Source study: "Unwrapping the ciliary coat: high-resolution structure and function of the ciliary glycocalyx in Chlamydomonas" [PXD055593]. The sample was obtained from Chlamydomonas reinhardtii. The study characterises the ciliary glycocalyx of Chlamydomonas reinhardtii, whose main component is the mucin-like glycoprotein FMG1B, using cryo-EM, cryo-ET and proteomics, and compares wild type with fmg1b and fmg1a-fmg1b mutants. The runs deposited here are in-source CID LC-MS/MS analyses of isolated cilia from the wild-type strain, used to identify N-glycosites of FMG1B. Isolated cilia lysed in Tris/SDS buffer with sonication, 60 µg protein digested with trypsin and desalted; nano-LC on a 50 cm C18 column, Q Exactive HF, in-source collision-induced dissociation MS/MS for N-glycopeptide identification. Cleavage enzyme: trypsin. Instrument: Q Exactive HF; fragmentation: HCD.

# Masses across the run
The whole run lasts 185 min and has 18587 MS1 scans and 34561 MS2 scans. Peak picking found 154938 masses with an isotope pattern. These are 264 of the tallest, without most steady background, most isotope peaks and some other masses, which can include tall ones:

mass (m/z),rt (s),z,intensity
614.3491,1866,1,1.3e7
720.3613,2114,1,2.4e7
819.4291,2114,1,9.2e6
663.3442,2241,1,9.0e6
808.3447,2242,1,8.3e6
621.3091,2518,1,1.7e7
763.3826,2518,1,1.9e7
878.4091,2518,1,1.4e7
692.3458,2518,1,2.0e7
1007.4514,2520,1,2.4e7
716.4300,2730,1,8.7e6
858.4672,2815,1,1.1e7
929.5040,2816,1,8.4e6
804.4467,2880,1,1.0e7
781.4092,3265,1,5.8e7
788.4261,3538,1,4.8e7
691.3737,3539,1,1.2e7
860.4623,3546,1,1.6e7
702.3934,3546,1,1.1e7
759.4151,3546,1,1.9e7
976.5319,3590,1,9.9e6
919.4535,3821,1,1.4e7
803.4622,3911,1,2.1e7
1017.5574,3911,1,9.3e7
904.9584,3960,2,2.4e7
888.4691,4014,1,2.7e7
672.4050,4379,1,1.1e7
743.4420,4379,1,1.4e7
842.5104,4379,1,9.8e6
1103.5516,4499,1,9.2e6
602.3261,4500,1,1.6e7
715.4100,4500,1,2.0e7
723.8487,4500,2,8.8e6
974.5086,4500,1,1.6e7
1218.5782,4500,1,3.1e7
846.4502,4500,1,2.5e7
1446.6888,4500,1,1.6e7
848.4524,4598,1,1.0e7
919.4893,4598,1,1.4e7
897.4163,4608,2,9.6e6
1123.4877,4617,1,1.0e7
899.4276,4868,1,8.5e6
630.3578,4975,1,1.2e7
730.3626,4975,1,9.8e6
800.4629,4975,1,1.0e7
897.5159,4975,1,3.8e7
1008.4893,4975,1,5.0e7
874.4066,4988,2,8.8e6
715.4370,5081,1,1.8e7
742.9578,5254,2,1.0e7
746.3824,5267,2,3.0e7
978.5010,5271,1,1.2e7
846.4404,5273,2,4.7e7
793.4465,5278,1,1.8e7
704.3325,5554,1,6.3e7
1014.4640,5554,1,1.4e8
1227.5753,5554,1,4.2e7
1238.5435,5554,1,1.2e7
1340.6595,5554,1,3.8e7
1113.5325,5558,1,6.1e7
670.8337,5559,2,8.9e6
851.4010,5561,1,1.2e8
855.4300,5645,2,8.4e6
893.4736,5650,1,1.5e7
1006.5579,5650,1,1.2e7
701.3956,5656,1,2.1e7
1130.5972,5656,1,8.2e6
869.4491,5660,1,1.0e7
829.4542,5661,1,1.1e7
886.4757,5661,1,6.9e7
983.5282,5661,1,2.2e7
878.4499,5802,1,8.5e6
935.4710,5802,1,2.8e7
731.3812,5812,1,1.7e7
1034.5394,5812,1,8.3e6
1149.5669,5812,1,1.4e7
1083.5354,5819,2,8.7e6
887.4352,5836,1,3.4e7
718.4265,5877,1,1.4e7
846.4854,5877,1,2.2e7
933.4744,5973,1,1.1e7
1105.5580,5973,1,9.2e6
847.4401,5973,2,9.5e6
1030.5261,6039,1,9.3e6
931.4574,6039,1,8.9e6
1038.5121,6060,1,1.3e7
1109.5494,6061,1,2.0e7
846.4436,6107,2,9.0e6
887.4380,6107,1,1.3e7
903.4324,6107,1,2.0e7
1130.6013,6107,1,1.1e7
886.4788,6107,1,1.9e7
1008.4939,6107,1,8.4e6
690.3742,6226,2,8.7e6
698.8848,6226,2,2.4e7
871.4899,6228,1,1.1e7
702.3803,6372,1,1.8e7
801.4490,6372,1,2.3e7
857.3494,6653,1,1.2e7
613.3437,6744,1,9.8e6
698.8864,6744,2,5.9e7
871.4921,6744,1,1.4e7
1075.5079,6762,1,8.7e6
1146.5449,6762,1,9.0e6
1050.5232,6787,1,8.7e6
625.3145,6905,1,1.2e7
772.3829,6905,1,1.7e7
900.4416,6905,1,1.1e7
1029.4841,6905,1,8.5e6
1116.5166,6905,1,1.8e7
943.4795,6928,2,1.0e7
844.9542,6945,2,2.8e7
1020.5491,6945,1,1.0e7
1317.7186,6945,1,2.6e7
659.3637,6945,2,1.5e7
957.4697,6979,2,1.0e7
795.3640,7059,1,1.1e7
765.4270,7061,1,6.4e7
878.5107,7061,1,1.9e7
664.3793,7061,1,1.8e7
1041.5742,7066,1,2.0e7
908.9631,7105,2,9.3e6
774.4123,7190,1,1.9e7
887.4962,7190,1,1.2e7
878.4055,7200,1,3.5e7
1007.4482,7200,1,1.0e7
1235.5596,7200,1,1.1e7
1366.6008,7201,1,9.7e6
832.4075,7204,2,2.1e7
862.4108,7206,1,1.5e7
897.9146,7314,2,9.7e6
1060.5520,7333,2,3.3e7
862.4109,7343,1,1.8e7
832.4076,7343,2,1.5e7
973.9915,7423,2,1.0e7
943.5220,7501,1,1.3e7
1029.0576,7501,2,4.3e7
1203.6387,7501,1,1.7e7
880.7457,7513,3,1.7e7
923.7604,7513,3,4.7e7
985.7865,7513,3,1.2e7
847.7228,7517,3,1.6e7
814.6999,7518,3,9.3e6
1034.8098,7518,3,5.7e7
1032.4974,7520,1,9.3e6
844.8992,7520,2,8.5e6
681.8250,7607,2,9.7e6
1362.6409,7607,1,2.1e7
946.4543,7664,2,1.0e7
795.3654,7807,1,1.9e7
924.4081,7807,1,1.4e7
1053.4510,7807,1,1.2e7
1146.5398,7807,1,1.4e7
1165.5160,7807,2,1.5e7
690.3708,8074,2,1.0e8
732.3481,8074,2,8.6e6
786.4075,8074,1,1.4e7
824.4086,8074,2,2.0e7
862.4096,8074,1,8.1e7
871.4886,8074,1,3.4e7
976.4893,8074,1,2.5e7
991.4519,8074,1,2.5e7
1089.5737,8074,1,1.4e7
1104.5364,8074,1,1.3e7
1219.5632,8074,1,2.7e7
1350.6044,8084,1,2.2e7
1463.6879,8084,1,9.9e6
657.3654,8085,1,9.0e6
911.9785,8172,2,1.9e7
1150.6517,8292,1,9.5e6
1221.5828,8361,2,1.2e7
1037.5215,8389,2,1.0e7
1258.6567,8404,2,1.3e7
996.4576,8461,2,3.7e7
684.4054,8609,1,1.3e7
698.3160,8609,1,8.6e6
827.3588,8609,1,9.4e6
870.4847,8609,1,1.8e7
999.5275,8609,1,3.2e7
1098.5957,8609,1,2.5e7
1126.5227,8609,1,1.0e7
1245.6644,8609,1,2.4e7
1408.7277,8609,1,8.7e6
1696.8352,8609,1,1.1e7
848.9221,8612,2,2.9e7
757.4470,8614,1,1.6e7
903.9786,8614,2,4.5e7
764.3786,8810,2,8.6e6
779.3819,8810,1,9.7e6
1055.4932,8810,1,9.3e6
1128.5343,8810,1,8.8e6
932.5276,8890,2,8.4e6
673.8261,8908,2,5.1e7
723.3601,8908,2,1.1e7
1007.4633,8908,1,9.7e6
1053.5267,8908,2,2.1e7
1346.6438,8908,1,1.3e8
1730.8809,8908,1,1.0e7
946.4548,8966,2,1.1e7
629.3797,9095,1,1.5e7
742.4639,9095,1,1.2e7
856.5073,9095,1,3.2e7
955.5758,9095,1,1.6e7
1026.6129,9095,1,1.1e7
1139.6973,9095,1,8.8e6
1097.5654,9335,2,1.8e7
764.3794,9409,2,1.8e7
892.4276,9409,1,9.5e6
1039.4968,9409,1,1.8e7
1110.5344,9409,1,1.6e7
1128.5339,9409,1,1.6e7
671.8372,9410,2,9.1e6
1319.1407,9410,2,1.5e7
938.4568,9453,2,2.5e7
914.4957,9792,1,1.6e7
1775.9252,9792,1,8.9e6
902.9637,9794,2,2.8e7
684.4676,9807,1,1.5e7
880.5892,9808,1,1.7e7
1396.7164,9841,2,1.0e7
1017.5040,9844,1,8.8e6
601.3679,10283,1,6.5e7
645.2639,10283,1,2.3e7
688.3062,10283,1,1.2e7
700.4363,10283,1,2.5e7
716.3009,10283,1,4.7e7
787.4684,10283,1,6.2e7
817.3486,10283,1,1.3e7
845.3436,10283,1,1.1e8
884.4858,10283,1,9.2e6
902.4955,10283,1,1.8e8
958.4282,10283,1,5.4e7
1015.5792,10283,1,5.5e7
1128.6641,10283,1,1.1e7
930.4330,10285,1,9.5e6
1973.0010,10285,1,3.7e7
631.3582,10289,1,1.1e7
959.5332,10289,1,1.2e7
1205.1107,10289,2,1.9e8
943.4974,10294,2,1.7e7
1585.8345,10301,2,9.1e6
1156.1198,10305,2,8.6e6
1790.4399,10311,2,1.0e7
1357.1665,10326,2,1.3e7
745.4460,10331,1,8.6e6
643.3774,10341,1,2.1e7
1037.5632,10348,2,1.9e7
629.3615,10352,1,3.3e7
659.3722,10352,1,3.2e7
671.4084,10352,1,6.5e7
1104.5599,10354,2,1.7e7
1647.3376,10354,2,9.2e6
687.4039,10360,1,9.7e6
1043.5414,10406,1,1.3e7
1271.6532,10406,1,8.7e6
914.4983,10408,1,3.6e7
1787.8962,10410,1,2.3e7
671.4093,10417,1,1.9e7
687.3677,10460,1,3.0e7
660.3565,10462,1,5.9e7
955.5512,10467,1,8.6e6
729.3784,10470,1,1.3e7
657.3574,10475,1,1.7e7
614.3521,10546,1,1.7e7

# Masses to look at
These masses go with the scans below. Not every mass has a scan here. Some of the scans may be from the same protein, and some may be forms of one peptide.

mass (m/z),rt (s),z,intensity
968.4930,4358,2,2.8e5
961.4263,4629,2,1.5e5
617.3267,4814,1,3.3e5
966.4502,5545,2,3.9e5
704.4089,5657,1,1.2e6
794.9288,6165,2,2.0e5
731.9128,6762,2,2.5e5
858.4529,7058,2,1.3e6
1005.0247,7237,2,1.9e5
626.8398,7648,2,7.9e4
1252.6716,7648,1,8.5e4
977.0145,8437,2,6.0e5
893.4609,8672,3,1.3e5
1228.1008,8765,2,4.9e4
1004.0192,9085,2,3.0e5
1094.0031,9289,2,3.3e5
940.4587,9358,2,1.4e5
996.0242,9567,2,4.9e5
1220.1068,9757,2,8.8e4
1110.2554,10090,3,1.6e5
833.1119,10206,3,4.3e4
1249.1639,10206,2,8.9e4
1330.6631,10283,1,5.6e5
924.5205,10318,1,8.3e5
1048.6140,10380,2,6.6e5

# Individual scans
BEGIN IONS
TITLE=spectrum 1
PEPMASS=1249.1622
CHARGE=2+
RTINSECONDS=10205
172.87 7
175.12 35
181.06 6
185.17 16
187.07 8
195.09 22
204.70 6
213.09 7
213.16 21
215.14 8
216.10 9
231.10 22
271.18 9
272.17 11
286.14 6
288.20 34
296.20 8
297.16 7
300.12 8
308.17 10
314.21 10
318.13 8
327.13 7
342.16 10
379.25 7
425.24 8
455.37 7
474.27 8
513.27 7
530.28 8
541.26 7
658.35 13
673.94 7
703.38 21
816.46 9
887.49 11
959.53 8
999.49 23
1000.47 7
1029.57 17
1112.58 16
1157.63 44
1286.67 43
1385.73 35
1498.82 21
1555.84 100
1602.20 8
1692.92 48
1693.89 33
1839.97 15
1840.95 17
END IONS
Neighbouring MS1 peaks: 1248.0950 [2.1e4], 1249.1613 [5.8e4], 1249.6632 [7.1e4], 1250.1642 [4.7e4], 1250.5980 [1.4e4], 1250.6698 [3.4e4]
Proposed peptides:
1. VLTESQFHGLVEGAAAALTQGELR | confident, 99%
From: Central apparatus associated protein C1a-86 (CHLRE_02g112100v5, Q45QX3)
Fragment matches: y16 = 1555.84; y17 = 1692.92; y12 = 1157.63; y13 = 1286.67; y1 = 175.12; y14 = 1385.73; y2 = 288.20; b9 = 999.49; int HG = 195.09; int TE = 231.10; y15 = 1498.82; b2 = 213.16; y6 = 703.38; y10 = 1029.57; b10 = 1112.58; a2 = 185.17; y18 = 1839.97; b6 = 658.35; y8 = 887.49; int HGL = 308.17; int FHG = 342.16; b3 = 314.21; y7 = 816.46; y2-17 = 271.18; int SQ = 216.10; b3-18 = 296.20; int TES-18 = 300.12; int TES = 318.13; b4-18 = 425.24; int EG = 187.07; y4 = 474.27; b5 = 530.28; int LT = 215.14; int TE-18 = 213.09

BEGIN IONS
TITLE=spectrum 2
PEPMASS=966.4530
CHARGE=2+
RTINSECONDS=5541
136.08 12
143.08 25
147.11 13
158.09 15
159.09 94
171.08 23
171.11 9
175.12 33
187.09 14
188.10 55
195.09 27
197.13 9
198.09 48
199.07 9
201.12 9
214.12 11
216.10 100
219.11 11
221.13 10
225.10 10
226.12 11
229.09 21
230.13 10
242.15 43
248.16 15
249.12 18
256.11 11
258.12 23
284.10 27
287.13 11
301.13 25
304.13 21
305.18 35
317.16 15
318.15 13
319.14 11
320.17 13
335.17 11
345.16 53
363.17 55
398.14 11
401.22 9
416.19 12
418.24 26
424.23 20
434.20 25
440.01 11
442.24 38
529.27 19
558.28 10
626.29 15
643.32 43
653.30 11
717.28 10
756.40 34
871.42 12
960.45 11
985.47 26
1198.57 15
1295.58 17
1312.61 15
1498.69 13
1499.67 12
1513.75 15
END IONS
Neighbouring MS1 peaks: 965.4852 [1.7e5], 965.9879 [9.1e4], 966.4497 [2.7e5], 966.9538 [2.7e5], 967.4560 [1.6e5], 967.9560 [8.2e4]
Proposed peptides:
1. NTFAWNNVNDINSHGTK | confident, 99%
From: Subtilase-like serine protease (VLE, A9ZNH0)
Fragment matches: b2 = 216.10; immonium W = 159.09; b3 = 363.17; a2 = 188.10; b3-18 = 345.16; b2-18 = 198.09; y6 = 643.32; y4 = 442.24; y3 = 305.18; y7 = 756.40; int HG = 195.09; y9 = 985.47; int WN = 301.13; b4 = 434.20; int AW = 258.12; int NN = 229.09; y4-18 = 424.23; y5 = 529.27; int TF = 249.12; y12-17 = 1295.58; y6-17 = 626.29; y11 = 1198.57; y2 = 248.16; y12 = 1312.61; y1 = 147.11; y13 = 1498.69; y8 = 871.42; b4-18 = 416.19; int FA = 219.11; int NV = 214.12; a3 = 335.17; int SH = 225.10; int AW-28 = 230.13; int TF-28 = 221.13; b2-17 = 199.07

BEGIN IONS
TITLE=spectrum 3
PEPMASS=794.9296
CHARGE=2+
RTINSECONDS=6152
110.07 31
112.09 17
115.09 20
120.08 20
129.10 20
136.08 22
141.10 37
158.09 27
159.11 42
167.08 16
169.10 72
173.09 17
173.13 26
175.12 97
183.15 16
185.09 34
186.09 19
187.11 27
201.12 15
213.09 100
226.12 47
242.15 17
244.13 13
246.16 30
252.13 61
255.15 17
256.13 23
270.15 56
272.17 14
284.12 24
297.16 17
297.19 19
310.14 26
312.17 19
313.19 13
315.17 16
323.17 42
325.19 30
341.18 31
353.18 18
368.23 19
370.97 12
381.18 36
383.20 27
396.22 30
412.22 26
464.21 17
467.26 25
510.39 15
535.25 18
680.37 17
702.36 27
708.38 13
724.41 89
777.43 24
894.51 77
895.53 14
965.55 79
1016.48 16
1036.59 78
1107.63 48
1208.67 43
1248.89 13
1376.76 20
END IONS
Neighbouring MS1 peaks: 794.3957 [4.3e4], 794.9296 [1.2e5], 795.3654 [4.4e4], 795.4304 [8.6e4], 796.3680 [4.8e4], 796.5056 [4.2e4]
Proposed peptides:
1. PDPATAAAVAPAGVAGPR | confident, 99%
From: Central apparatus associated protein C1a-86 (CHLRE_02g112100v5, Q45QX3)
Fragment matches: b2 = 213.09; y1 = 175.12; y8 = 724.41; y11 = 965.55; y12 = 1036.59; y10 = 894.51; int PA = 169.10; int PAT-18 = 252.13; int PAT = 270.15; y13 = 1107.63; int PAG = 226.12; y14 = 1208.67; int PA-28 = 141.10; b4 = 381.18; a2 = 185.09; int PATA = 341.18; int PAGV = 325.19; int PAGVA = 396.22; y1-17 = 158.09; y4-17 = 383.20; int PATAA = 412.22; b3 = 310.14; int DPA = 284.12; y16 = 1376.76; y3-17 = 312.17; b6-18 = 535.25; a4 = 353.18; b5-18 = 464.21; y2-17 = 255.15; int AT = 173.09; int APAG = 297.16; y16-17^2 = 680.37; immonium R-17 = 112.09; int AAV = 242.15; int ATAA = 315.17; y2 = 272.17; int AAAV = 313.19; int ATA = 244.13

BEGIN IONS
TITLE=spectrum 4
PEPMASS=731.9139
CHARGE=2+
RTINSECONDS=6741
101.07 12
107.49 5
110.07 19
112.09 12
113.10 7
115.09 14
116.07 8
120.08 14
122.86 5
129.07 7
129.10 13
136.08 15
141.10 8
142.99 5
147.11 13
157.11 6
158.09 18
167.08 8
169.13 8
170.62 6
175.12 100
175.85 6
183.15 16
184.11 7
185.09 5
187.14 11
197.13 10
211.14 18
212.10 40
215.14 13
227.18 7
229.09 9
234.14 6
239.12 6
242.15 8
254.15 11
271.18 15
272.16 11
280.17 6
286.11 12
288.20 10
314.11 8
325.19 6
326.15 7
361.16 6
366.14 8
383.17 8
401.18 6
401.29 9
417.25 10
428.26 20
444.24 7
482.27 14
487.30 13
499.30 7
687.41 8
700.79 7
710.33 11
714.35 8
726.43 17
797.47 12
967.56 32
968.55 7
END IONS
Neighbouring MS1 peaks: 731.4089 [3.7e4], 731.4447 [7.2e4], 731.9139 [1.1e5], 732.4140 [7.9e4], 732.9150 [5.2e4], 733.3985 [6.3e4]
Proposed peptides:
1. PNNGIGLAGVAPNLR | confident, 99%
From: Subtilase-like serine protease (VLE, A9ZNH0)
Fragment matches: y1 = 175.12; b2 = 212.10; y10 = 967.56; y1-17 = 158.09; y7 = 726.43; y2-17 = 271.18; y4-17 = 482.27; immonium R-17 = 112.09; int NNG = 286.11; y2 = 288.20; int GLA = 242.15; b4 = 383.17; b4-17 = 366.14; b3 = 326.15; a2 = 184.11; y4 = 499.30; y1-18 = 157.11; int PNL = 325.19

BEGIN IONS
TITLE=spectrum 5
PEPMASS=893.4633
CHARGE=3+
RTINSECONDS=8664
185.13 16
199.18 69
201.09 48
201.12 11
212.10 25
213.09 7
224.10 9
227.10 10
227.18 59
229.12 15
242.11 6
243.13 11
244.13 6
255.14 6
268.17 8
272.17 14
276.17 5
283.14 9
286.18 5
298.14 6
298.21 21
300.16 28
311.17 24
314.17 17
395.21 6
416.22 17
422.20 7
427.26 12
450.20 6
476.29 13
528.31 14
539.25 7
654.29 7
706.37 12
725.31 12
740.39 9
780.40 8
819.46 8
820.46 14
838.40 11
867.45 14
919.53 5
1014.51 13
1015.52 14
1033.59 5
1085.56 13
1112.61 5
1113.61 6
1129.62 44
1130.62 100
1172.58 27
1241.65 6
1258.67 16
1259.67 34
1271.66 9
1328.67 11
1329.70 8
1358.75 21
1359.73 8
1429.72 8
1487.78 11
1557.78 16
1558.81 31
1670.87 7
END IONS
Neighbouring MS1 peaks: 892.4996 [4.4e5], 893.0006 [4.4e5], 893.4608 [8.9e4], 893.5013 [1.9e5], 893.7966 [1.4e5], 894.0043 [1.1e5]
Proposed peptides:
1. VAPSGPEADALLGATGVSAFSNHLGSPR | probable, 90%
From: Central apparatus associated protein C1a-86 (CHLRE_02g112100v5, Q45QX3)
Fragment matches: y11 = 1172.58; y4 = 416.22; y16 = 1557.78; y8 = 867.45; y9+i = 1015.52; y2 = 272.17; y10 = 1085.56; y9 = 1014.51; y13 = 1328.67; y12 = 1271.66; y7 = 780.40; b3 = 268.17; y14 = 1429.72; y17 = 1670.87; y2-17 = 255.14
Probable second peptide in the scan: LIAEVEPNVITESLTR (2+, m/z 892.50): b2 = 227.18; y2 = 276.17; b3 = 298.21; b4 = 427.26; y4 = 476.29; y6 = 706.37; y7 = 819.46; y10 = 1129.62; y11 = 1258.67

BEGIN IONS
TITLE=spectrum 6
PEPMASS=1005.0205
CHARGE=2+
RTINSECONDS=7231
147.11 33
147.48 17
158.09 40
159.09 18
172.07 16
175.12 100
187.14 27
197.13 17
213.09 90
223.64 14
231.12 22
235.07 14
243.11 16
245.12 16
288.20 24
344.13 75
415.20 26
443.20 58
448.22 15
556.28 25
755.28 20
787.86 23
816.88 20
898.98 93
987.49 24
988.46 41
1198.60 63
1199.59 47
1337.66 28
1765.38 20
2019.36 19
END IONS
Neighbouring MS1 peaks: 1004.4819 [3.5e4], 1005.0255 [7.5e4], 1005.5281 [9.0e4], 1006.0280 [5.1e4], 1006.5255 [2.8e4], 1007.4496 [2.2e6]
Proposed peptides:
1. PDMVLVRPLGGAGGGGAGGGASR | probable, 90%
From: Cilia- and flagella-associated protein 43 (CHLRE_16g691440v5, A0A2K3CWA0)
Fragment matches: y1 = 175.12; y21^2 = 898.98; b2 = 213.09; b3 = 344.13; y16 = 1198.60; b4 = 443.20; y14 = 988.46; y1-17 = 158.09; y17-17 = 1337.66; a4 = 415.20; b5 = 556.28; int MV = 231.12; y2-17 = 245.12; int GGG = 172.07

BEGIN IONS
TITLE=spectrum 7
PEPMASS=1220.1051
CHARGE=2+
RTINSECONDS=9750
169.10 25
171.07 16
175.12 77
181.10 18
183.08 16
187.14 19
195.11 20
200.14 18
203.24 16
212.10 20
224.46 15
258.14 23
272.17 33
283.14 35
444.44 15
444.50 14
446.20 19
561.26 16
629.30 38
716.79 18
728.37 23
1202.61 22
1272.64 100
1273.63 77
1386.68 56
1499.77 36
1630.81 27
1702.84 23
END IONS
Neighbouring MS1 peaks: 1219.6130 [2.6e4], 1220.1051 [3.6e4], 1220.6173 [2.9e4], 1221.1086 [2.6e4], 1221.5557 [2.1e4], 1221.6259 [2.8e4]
Proposed peptides:
1. SGLYGTGTAMLNPANYVVYGYAR at M+1 | probable, 90%
From: Subtilase-like serine protease (VLE, A9ZNH0)
Fragment matches: y11 = 1272.64; y1 = 175.12; y12 = 1386.68; y5 = 629.30; y13 = 1499.77; int NPA = 283.14; y14 = 1630.81; int PA = 169.10; b3 = 258.14; y6 = 728.37; int NP = 212.10; int PANY = 446.20; b6-18 = 561.26

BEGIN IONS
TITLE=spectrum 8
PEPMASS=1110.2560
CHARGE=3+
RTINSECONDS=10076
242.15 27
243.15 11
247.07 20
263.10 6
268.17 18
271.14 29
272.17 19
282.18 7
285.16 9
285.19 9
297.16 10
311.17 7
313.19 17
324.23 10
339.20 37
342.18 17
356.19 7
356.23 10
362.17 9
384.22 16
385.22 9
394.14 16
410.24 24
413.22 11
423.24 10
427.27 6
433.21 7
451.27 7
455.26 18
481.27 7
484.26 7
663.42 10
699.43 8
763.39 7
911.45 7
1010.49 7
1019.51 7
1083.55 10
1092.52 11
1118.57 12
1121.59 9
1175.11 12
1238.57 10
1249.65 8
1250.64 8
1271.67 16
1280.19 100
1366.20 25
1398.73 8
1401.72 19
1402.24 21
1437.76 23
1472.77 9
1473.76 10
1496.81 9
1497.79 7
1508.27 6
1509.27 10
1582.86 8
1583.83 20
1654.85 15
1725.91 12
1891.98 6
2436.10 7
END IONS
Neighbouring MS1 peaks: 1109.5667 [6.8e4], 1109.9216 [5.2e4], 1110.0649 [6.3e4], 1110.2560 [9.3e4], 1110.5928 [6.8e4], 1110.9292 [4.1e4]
Proposed peptides:
1. LGAAAAAAGDPLLAQQSSYLSAASATAAEALSRPR at M+1 | probable, 90%
From: Central apparatus associated protein C1a-86 (CHLRE_02g112100v5, Q45QX3)
Fragment matches: y25^2 = 1280.19; int GAAA = 271.14; b3 = 242.15; y27^2 = 1366.20; y28^2 = 1401.72; y2 = 272.17; b6 = 455.26; b4 = 313.19; y25-17^2 = 1271.67; b5 = 384.22; y22^2 = 1118.57; y23^2 = 1175.11; a5 = 356.23; int PLL = 324.23; y30^2 = 1472.77; a4 = 285.19; int AAAA = 285.16; y6 = 699.43; y31^2 = 1508.27; a6 = 427.27

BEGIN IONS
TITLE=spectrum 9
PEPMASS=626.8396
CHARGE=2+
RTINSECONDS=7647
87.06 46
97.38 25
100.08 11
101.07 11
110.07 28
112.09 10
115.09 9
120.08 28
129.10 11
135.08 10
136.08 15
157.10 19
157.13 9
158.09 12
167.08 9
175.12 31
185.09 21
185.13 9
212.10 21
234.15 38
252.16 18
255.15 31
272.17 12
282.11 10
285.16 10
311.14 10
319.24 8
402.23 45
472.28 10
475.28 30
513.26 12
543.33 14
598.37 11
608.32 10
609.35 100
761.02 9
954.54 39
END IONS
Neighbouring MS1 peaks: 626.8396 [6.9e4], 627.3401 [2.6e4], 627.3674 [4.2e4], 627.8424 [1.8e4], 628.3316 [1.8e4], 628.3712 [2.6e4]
Proposed peptides:
1. SPNPNTVASLPR | confident, 99%
From: Subtilase-like serine protease (VLE, A9ZNH0)
Fragment matches: immonium N = 87.06; y9 = 954.54; y1 = 175.12; y2-17 = 255.15; b2 = 185.09; a2 = 157.10; y5 = 543.33; y2 = 272.17; y1-17 = 158.09; immonium R-17 = 112.09; b3-17 = 282.11; y4 = 472.28; b2-18 = 167.08

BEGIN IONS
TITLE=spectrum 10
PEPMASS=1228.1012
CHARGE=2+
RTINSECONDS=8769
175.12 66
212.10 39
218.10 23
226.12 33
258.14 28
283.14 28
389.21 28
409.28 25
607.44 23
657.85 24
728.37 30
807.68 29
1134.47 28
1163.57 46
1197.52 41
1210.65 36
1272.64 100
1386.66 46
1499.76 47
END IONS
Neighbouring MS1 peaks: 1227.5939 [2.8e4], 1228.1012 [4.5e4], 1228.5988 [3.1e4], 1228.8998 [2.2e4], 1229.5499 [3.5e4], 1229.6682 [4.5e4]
Proposed peptides:
1. SGLYGTGTAM(+15.99)LNPANYVVYGYAR at M+1 | probable, 90%
From: Subtilase-like serine protease (VLE, A9ZNH0)
Fragment matches: y11 = 1272.64; y1 = 175.12; y13 = 1499.76; int NP = 212.10; y6 = 728.37; int NPA = 283.14; b3 = 258.14

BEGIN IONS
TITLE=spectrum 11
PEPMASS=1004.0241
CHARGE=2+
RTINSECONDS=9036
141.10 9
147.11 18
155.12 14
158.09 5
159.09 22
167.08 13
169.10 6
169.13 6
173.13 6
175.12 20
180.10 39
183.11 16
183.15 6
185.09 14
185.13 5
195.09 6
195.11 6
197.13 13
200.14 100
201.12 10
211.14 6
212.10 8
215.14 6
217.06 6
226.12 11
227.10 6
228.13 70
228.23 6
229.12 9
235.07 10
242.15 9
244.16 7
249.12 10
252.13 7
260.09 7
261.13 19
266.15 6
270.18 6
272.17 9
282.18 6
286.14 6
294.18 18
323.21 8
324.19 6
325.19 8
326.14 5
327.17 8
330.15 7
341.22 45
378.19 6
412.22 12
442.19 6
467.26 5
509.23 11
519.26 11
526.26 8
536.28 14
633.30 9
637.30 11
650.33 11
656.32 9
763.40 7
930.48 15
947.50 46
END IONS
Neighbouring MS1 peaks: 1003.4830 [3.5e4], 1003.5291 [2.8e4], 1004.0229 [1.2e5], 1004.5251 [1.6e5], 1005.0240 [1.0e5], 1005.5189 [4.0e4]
Proposed peptides:
1. NILM(+15.99)SSGDLLPSLNNQFK | probable, 90%
From: Subtilase-like serine protease (VLE, A9ZNH0)
Fragment matches: a2 = 200.14; b2 = 228.13; y8 = 947.50; b3 = 341.22; int LM(+15.99) = 261.13; y1 = 147.11; y2 = 294.18; int SL-18 = 183.11; y8-17 = 930.48; y4 = 536.28; int PS = 185.09; int PS-18 = 167.08; int PSLN = 412.22; y4-17 = 519.26; y5 = 650.33; int M(+15.99)S = 235.07; int SL = 201.12; y5-17 = 633.30; int DL = 229.12; int PSLNN = 526.26; b3-18 = 323.21; int SGD = 260.09; int GDL = 286.14; int M(+15.99)S-18 = 217.06; int LP-28 = 183.15; int SL-28 = 173.13; b3-17 = 324.19; int LP = 211.14

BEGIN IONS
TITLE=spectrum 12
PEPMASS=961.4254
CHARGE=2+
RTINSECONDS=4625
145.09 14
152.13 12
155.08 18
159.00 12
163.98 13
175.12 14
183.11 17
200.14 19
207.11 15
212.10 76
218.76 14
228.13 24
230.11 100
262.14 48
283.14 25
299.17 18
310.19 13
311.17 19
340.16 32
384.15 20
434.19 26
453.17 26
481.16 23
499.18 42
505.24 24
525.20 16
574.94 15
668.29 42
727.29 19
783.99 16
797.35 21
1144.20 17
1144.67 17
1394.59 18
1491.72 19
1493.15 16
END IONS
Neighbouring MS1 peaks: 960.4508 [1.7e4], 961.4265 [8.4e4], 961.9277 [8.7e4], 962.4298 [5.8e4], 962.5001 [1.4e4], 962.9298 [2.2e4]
Proposed peptides:
1. GATQVAPGGGDDVESFGDDK | probable, 90%
From: Subtilase-like serine protease (VLE, A9ZNH0)
Fragment matches: b3 = 230.11; b3-18 = 212.10; y2 = 262.14; y6 = 668.29; int PGGGDD = 499.18; b4-18 = 340.16; y4 = 434.19; int APGG = 283.14; int QV = 228.13; y7 = 797.35; int PGGGD = 384.15; y14 = 1394.59; int PG = 155.08

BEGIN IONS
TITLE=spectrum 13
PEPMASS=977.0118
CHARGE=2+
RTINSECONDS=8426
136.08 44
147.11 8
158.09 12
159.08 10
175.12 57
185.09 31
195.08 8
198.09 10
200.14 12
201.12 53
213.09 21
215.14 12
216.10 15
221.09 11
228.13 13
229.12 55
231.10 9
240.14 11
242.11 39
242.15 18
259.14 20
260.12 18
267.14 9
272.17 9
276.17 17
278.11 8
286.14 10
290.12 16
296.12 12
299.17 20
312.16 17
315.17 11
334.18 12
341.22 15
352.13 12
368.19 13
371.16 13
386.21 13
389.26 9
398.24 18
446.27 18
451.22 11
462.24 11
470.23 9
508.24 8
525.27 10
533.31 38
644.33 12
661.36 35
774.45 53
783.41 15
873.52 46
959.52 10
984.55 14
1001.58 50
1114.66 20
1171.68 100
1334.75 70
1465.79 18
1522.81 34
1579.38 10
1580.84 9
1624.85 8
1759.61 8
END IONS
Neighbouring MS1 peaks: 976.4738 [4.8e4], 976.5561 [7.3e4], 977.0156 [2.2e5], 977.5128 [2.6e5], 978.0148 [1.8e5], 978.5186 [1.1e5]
Proposed peptides:
1. VETTGMYGLQVIQSGITR | confident, 99%
From: Subtilase-like serine protease (VLE, A9ZNH0)
Fragment matches: y11 = 1171.68; y12 = 1334.75; y1 = 175.12; b2 = 229.12; y7 = 774.45; a2 = 201.12; y9 = 1001.58; y8 = 873.52; immonium Y = 136.08; int TTG-18 = 242.11; y5 = 533.31; y6 = 661.36; y14 = 1522.81; int ET-18 = 213.09; int GLQ = 299.17; y10 = 1114.66; y2-17 = 259.14; int TTG = 260.12; int GLQV = 398.24; y13 = 1465.79; int LQ = 242.15; y4 = 446.27; b3-18 = 312.16; y2 = 276.17; int TGM = 290.12; int QS = 216.10; int LQV = 341.22; y9-17 = 984.55; int QV = 228.13; int IQSG = 386.21; int QV-28 = 200.14; int YGL = 334.18; int GMY = 352.13; y1-17 = 158.09; int IT = 215.14; y6-17 = 644.33; int YG = 221.09; int TG = 159.08; int QS-18 = 198.09; int ET = 231.10; y3 = 389.26; b5-18 = 470.23

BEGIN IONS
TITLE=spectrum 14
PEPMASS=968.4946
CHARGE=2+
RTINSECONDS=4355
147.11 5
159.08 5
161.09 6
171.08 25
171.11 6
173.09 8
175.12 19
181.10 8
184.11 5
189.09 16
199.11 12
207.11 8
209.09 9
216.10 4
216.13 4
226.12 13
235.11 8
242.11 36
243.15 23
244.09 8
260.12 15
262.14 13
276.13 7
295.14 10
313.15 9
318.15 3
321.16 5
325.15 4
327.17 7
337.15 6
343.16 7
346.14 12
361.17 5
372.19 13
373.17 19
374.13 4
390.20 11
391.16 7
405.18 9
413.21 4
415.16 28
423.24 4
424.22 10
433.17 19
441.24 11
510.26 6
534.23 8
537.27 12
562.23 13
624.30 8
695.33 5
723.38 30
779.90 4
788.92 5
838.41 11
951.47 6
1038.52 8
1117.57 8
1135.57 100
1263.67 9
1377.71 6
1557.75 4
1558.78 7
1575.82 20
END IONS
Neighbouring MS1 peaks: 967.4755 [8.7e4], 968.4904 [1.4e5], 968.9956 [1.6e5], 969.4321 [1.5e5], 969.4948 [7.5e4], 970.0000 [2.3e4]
Proposed peptides:
1. TSATPTNKPSLDAAATAYR | confident, 99%
From: Subtilase-like serine protease (VLE, A9ZNH0)
Fragment matches: y11 = 1135.57; b3-18 = 242.11; y7 = 723.38; b2-18 = 171.08; int NK = 243.15; y15 = 1575.82; y1 = 175.12; b2 = 189.09; b3 = 260.12; int TP = 199.11; int PTNK = 441.24; y8 = 838.41; int PTN-18 = 295.14; int PTN = 313.15; y12 = 1263.67; int AY-28 = 207.11; int TP-18 = 181.10; y11-18 = 1117.57; y10 = 1038.52; int AT = 173.09; int AY = 235.11; b4-18 = 343.16; y15-17 = 1558.78; a2 = 161.09; y4 = 510.26; int TP-28 = 171.11; y13 = 1377.71; int SA = 159.08; y2-17 = 321.16; b4 = 361.17; y15-17^2 = 779.90; int TN = 216.10

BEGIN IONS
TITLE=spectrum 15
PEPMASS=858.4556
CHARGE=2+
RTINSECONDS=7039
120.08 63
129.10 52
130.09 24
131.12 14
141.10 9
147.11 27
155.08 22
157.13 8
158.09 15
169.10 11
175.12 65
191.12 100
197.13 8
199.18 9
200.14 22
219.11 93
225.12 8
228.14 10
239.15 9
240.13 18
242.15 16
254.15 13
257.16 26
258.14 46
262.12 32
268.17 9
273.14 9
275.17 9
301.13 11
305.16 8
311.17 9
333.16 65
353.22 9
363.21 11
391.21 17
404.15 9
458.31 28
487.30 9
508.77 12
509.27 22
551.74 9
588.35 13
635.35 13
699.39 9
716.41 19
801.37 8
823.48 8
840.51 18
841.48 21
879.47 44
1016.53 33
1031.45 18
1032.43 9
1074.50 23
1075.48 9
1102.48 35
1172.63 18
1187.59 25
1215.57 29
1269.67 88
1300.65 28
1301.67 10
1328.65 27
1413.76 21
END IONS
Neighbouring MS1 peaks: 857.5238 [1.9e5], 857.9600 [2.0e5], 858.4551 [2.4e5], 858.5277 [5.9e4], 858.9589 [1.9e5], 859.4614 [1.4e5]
Proposed peptides:
1. AFNLPGVHYQTLAGAR at M+1 | confident, 99%
From: Subtilase-like serine protease (VLE, A9ZNH0)
Fragment matches: a2 = 191.12; b2 = 219.11; y12 = 1269.67; y1 = 175.12; b3 = 333.16; immonium F = 120.08; y8 = 879.47; y9 = 1016.53; int FN = 262.12; y9^2+i = 509.27; int PG = 155.08; int NL-28 = 200.14; y7 = 716.41; y11 = 1172.63; int PGVH = 391.21; int LAG = 242.15; y1-17 = 158.09; int PGV = 254.15; y12^2 = 635.35; y6 = 588.35; y9^2 = 508.77; int HY = 301.13; int NL = 228.14; int HY-28 = 273.14; b7 = 699.39; int LPG = 268.17; y5 = 487.30; a3 = 305.16

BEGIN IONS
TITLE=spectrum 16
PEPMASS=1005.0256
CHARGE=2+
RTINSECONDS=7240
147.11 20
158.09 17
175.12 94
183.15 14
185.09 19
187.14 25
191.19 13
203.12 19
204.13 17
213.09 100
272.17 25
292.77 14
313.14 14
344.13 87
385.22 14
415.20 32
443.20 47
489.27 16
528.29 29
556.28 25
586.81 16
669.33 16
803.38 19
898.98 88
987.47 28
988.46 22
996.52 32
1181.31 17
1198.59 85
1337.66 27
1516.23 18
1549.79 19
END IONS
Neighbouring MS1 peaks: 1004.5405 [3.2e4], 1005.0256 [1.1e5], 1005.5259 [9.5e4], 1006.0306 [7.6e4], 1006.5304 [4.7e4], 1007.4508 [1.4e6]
The same precursor as scan 6 and at about the same time. The peaks in common include that scan's b2, b3, b4, b5, y1, y14, y16 and y21^2.
Proposed peptides:
1. PDMVLVRPLGGAGGGGAGGGASR | probable, 90%
From: Cilia- and flagella-associated protein 43 (CHLRE_16g691440v5, A0A2K3CWA0)
Fragment matches: b2 = 213.09; y1 = 175.12; y21^2 = 898.98; b3 = 344.13; y16 = 1198.59; b4 = 443.20; a4 = 415.20; parent-17^2 = 996.52; a5 = 528.29; y17-17 = 1337.66; b5 = 556.28; y14 = 988.46; a2 = 185.09; y11 = 803.38; y1-17 = 158.09

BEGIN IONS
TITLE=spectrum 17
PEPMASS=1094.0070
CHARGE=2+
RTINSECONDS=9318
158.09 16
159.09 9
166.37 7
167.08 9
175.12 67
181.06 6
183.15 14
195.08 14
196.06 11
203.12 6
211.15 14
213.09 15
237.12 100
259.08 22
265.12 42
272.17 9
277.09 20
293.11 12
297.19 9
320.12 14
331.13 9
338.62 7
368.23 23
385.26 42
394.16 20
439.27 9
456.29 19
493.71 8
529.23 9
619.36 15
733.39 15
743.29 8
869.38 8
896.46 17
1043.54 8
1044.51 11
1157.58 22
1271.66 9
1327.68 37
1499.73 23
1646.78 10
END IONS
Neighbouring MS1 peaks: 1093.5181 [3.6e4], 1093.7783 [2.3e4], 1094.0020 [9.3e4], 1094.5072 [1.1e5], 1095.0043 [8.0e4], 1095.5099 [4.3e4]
Proposed peptides:
1. TYEM(+15.99)FGDGLNFYNYAPIR | confident, 99%
From: Subtilase-like serine protease (VLE, A9ZNH0)
Fragment matches: a2 = 237.12; y1 = 175.12; y3 = 385.26; b2 = 265.12; y11 = 1327.68; y3-17 = 368.23; y13 = 1499.73; int EM(+15.99)-18 = 259.08; y9 = 1157.58; b3 = 394.16; int EM(+15.99) = 277.09; y4 = 456.29; y7 = 896.46; y1-17 = 158.09; y6 = 733.39; y5 = 619.36; int PI = 211.15; int FGD = 320.12; int PI-28 = 183.15; int YE = 293.11; y14 = 1646.78; y4-17 = 439.27; y8 = 1043.54

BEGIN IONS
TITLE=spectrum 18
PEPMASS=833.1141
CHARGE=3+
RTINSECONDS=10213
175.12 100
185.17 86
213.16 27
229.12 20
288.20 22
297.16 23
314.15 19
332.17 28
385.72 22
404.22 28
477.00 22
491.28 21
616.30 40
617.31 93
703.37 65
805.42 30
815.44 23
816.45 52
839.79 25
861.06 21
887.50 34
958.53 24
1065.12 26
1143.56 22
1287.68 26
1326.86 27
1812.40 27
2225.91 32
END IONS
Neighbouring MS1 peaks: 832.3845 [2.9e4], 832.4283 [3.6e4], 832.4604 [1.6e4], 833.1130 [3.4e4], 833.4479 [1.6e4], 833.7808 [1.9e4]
Same neutral mass as scan 1, at another charge and at about the same time. Recurring here: that scan's b2, y1, y2, y6, y7 and y8.
Proposed peptides:
1. VLTESQFHGLVEGAAAALTQGELR | probable, 90%
From: Central apparatus associated protein C1a-86 (CHLRE_02g112100v5, Q45QX3)
Fragment matches: y1 = 175.12; a2 = 185.17; y6 = 703.37; y7 = 816.45; y8 = 887.50; b7 = 805.42; b2 = 213.16; y9 = 958.53; y2 = 288.20; int VE = 229.12

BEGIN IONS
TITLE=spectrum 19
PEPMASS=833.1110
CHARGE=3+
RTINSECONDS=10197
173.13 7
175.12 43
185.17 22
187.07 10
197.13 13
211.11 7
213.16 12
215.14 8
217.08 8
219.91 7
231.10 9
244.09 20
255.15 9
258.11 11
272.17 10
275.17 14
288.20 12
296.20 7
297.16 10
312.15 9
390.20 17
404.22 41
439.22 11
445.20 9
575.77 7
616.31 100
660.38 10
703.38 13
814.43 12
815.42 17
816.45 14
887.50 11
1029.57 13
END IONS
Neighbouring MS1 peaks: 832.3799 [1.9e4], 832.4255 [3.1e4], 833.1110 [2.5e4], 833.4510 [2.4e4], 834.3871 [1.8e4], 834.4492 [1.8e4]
Same neutral mass as scan 1, at another charge and at about the same time. Recurring here: scan 1's b2, y1, y2, y6, y7, y8 and y10.
Proposed peptides:
1. VLTESQFHGLVEGAAAALTQGELR | probable, 90%
From: Central apparatus associated protein C1a-86 (CHLRE_02g112100v5, Q45QX3)
Fragment matches: y1 = 175.12; a2 = 185.17; y7 = 816.45; y10 = 1029.57; y6 = 703.38; y2 = 288.20; b2 = 213.16; y8 = 887.50; int EGA = 258.11; b3-18 = 296.20

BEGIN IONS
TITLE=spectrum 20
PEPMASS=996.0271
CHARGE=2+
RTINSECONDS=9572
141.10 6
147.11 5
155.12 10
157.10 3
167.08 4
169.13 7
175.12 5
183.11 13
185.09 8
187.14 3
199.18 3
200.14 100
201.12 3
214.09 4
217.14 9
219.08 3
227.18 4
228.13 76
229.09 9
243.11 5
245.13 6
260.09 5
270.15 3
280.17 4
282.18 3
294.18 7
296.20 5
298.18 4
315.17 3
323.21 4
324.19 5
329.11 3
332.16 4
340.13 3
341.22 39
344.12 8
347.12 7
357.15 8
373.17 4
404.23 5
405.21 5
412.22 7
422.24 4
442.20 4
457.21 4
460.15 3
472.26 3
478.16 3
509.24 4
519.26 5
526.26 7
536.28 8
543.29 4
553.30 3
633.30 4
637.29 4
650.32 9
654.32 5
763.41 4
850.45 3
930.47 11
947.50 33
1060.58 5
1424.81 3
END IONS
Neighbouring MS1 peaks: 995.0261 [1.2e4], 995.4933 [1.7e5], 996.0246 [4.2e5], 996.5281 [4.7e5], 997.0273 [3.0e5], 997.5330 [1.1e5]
Against scan 11, this peptide measures about 15.99 Da lighter. The peaks in common include that scan's b2, b3, y1, y2, y4, y5 and y8.
Proposed peptides:
1. NILMSSGDLLPSLNNQFK | confident, 99%
From: Subtilase-like serine protease (VLE, A9ZNH0)
Fragment matches: a2 = 200.14; b2 = 228.13; b3 = 341.22; y8 = 947.50; int SL-18 = 183.11; y8-17 = 930.47; y5 = 650.32; int NN = 229.09; int LM-28 = 217.14; int PS = 185.09; int NNQ = 357.15; y4 = 536.28; int PSLNN = 526.26; y2 = 294.18; int PSLN = 412.22; int SSGD = 347.12; int LM = 245.13; y9 = 1060.58; y1 = 147.11; y3-17 = 405.21; int PSLNNQ = 654.32; y4-17 = 519.26; int NQ = 243.11; b3-17 = 324.19; y3-18 = 404.23; int SGD = 260.09; int LPS-18 = 280.17; int LPS = 298.18; y3 = 422.24; int IL = 227.18; y6 = 763.41; int PS-18 = 167.08; b3-18 = 323.21; y5-17 = 633.30; int LMS = 332.16; int SGDL = 373.17; int SL = 201.12; int IL-28 = 199.18; int SLN = 315.17; int MS = 219.08; int PS-28 = 157.10; b4 = 472.26; y7 = 850.45

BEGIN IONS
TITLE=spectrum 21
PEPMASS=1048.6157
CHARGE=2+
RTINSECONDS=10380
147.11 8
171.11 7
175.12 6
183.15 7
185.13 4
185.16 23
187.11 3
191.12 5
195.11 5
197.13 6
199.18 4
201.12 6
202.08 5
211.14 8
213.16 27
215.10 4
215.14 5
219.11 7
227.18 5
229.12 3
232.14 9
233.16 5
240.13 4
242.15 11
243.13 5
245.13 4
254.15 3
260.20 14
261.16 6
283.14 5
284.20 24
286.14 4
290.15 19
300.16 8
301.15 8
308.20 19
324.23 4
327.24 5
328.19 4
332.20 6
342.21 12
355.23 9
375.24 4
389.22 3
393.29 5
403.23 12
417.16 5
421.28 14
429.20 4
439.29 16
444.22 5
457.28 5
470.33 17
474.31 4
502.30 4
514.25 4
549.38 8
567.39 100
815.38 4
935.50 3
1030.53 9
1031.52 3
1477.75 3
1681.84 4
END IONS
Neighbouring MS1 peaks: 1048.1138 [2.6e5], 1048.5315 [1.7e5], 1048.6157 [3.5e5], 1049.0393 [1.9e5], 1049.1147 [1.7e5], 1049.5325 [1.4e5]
Proposed peptides:
1. LVAAFLSDVDVADLVPPILK at M+1 | probable, 90%
From: Subtilase-like serine protease (VLE, A9ZNH0)
Fragment matches: y5 = 567.39; b2 = 213.16; b3 = 284.20; a2 = 185.16; int AAF = 290.15; int PPI = 308.20; y4 = 470.33; int PPIL = 421.28; y2 = 260.20; int AAFL = 403.23; int VAA = 242.15; b4 = 355.23; int ADL = 300.16; y1 = 147.11; int AFL = 332.20; int SDVD = 417.16; a4 = 327.24; int PIL = 324.23; b5 = 502.30; int DVDV = 429.20; int DVA = 286.14; a5 = 474.31; int VAAF = 389.22

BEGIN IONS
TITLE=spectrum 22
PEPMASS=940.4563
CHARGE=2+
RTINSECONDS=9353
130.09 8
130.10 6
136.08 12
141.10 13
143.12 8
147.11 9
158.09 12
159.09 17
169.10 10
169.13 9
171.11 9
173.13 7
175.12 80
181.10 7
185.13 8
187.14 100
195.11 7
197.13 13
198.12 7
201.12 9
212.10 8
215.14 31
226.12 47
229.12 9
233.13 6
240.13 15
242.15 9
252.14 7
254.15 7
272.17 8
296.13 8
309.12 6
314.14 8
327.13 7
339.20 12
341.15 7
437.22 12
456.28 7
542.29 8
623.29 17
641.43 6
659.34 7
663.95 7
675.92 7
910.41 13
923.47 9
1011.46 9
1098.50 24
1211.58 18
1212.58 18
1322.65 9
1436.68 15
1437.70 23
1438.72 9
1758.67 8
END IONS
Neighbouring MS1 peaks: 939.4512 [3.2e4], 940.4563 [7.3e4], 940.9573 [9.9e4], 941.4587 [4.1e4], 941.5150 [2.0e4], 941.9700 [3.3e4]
Proposed peptides:
1. TLNDPQLSTTWWFDR | confident, 99%
From: Subtilase-like serine protease (VLE, A9ZNH0)
Fragment matches: a2 = 187.14; y1 = 175.12; int PQ = 226.12; b2 = 215.14; y8 = 1098.50; y11+i = 1437.70; y9+i = 1212.58; y9 = 1211.58; y4 = 623.29; immonium W = 159.09; y11 = 1436.68; y6 = 910.41; b2-18 = 197.13; int PQL = 339.20; y3 = 437.22; y1-17 = 158.09; int LS = 201.12; y7 = 1011.46; int QL = 242.15; int DPQ = 341.15; int LS-28 = 173.13; int PQ-28 = 198.12; int NDP = 327.13

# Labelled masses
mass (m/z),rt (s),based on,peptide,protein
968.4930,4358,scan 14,TSATPTNKPSLDAAATAYR,VLE
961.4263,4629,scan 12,GATQVAPGGGDDVESFGDDK,VLE
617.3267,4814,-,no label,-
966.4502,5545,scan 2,NTFAWNNVNDINSHGTK,VLE
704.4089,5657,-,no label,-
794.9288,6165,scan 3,PDPATAAAVAPAGVAGPR,Central apparatus associated protein C1a-86 (Q45QX3)
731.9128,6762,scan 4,PNNGIGLAGVAPNLR,VLE
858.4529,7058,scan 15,AFNLPGVHYQTLAGAR at M+1,VLE
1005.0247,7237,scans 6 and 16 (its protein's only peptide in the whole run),PDMVLVRPLGGAGGGGAGGGASR,Cilia- and flagella-associated protein 43 (A0A2K3CWA0) (rests on one peptide)
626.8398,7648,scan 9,SPNPNTVASLPR,VLE
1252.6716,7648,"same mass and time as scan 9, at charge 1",SPNPNTVASLPR,VLE
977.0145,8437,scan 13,VETTGMYGLQVIQSGITR,VLE
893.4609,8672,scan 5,VAPSGPEADALLGATGVSAFSNHLGSPR,Central apparatus associated protein C1a-86 (Q45QX3)
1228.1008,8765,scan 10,SGLYGTGTAM(+15.99)LNPANYVVYGYAR at M+1,VLE
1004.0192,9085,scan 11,NILM(+15.99)SSGDLLPSLNNQFK,VLE
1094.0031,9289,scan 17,TYEM(+15.99)FGDGLNFYNYAPIR,VLE
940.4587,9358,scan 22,TLNDPQLSTTWWFDR,VLE
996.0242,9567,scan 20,NILMSSGDLLPSLNNQFK,VLE
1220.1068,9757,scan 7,SGLYGTGTAMLNPANYVVYGYAR at M+1,VLE
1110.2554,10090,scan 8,LGAAAAAAGDPLLAQQSSYLSAASATAAEALSRPR at M+1,Central apparatus associated protein C1a-86 (Q45QX3)
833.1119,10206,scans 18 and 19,VLTESQFHGLVEGAAAALTQGELR,Central apparatus associated protein C1a-86 (Q45QX3)
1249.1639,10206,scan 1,VLTESQFHGLVEGAAAALTQGELR,Central apparatus associated protein C1a-86 (Q45QX3)
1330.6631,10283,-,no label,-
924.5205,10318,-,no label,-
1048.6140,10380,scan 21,LVAAFLSDVDVADLVPPILK at M+1,VLE

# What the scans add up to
- Scans 1, 3, 5, 8, 18 and 19: 4 peptides of Central apparatus associated protein C1a-86 (CHLRE_02g112100v5, Q45QX3). These scans cover residues 87-114, 117-151, 256-279 and 675-692 of its 835 residues.
- Scans 2, 4, 7, 9, 10, 11, 12, 13, 14, 15, 17, 20, 21 and 22: 12 peptides of Subtilase-like serine protease (VLE, A9ZNH0). These scans cover residues 6-25, 85-104, 175-189, 283-299, 308-322, 366-384, 517-534, 635-652, 791-813, 917-928 and 1012-1045 of its 1117 residues.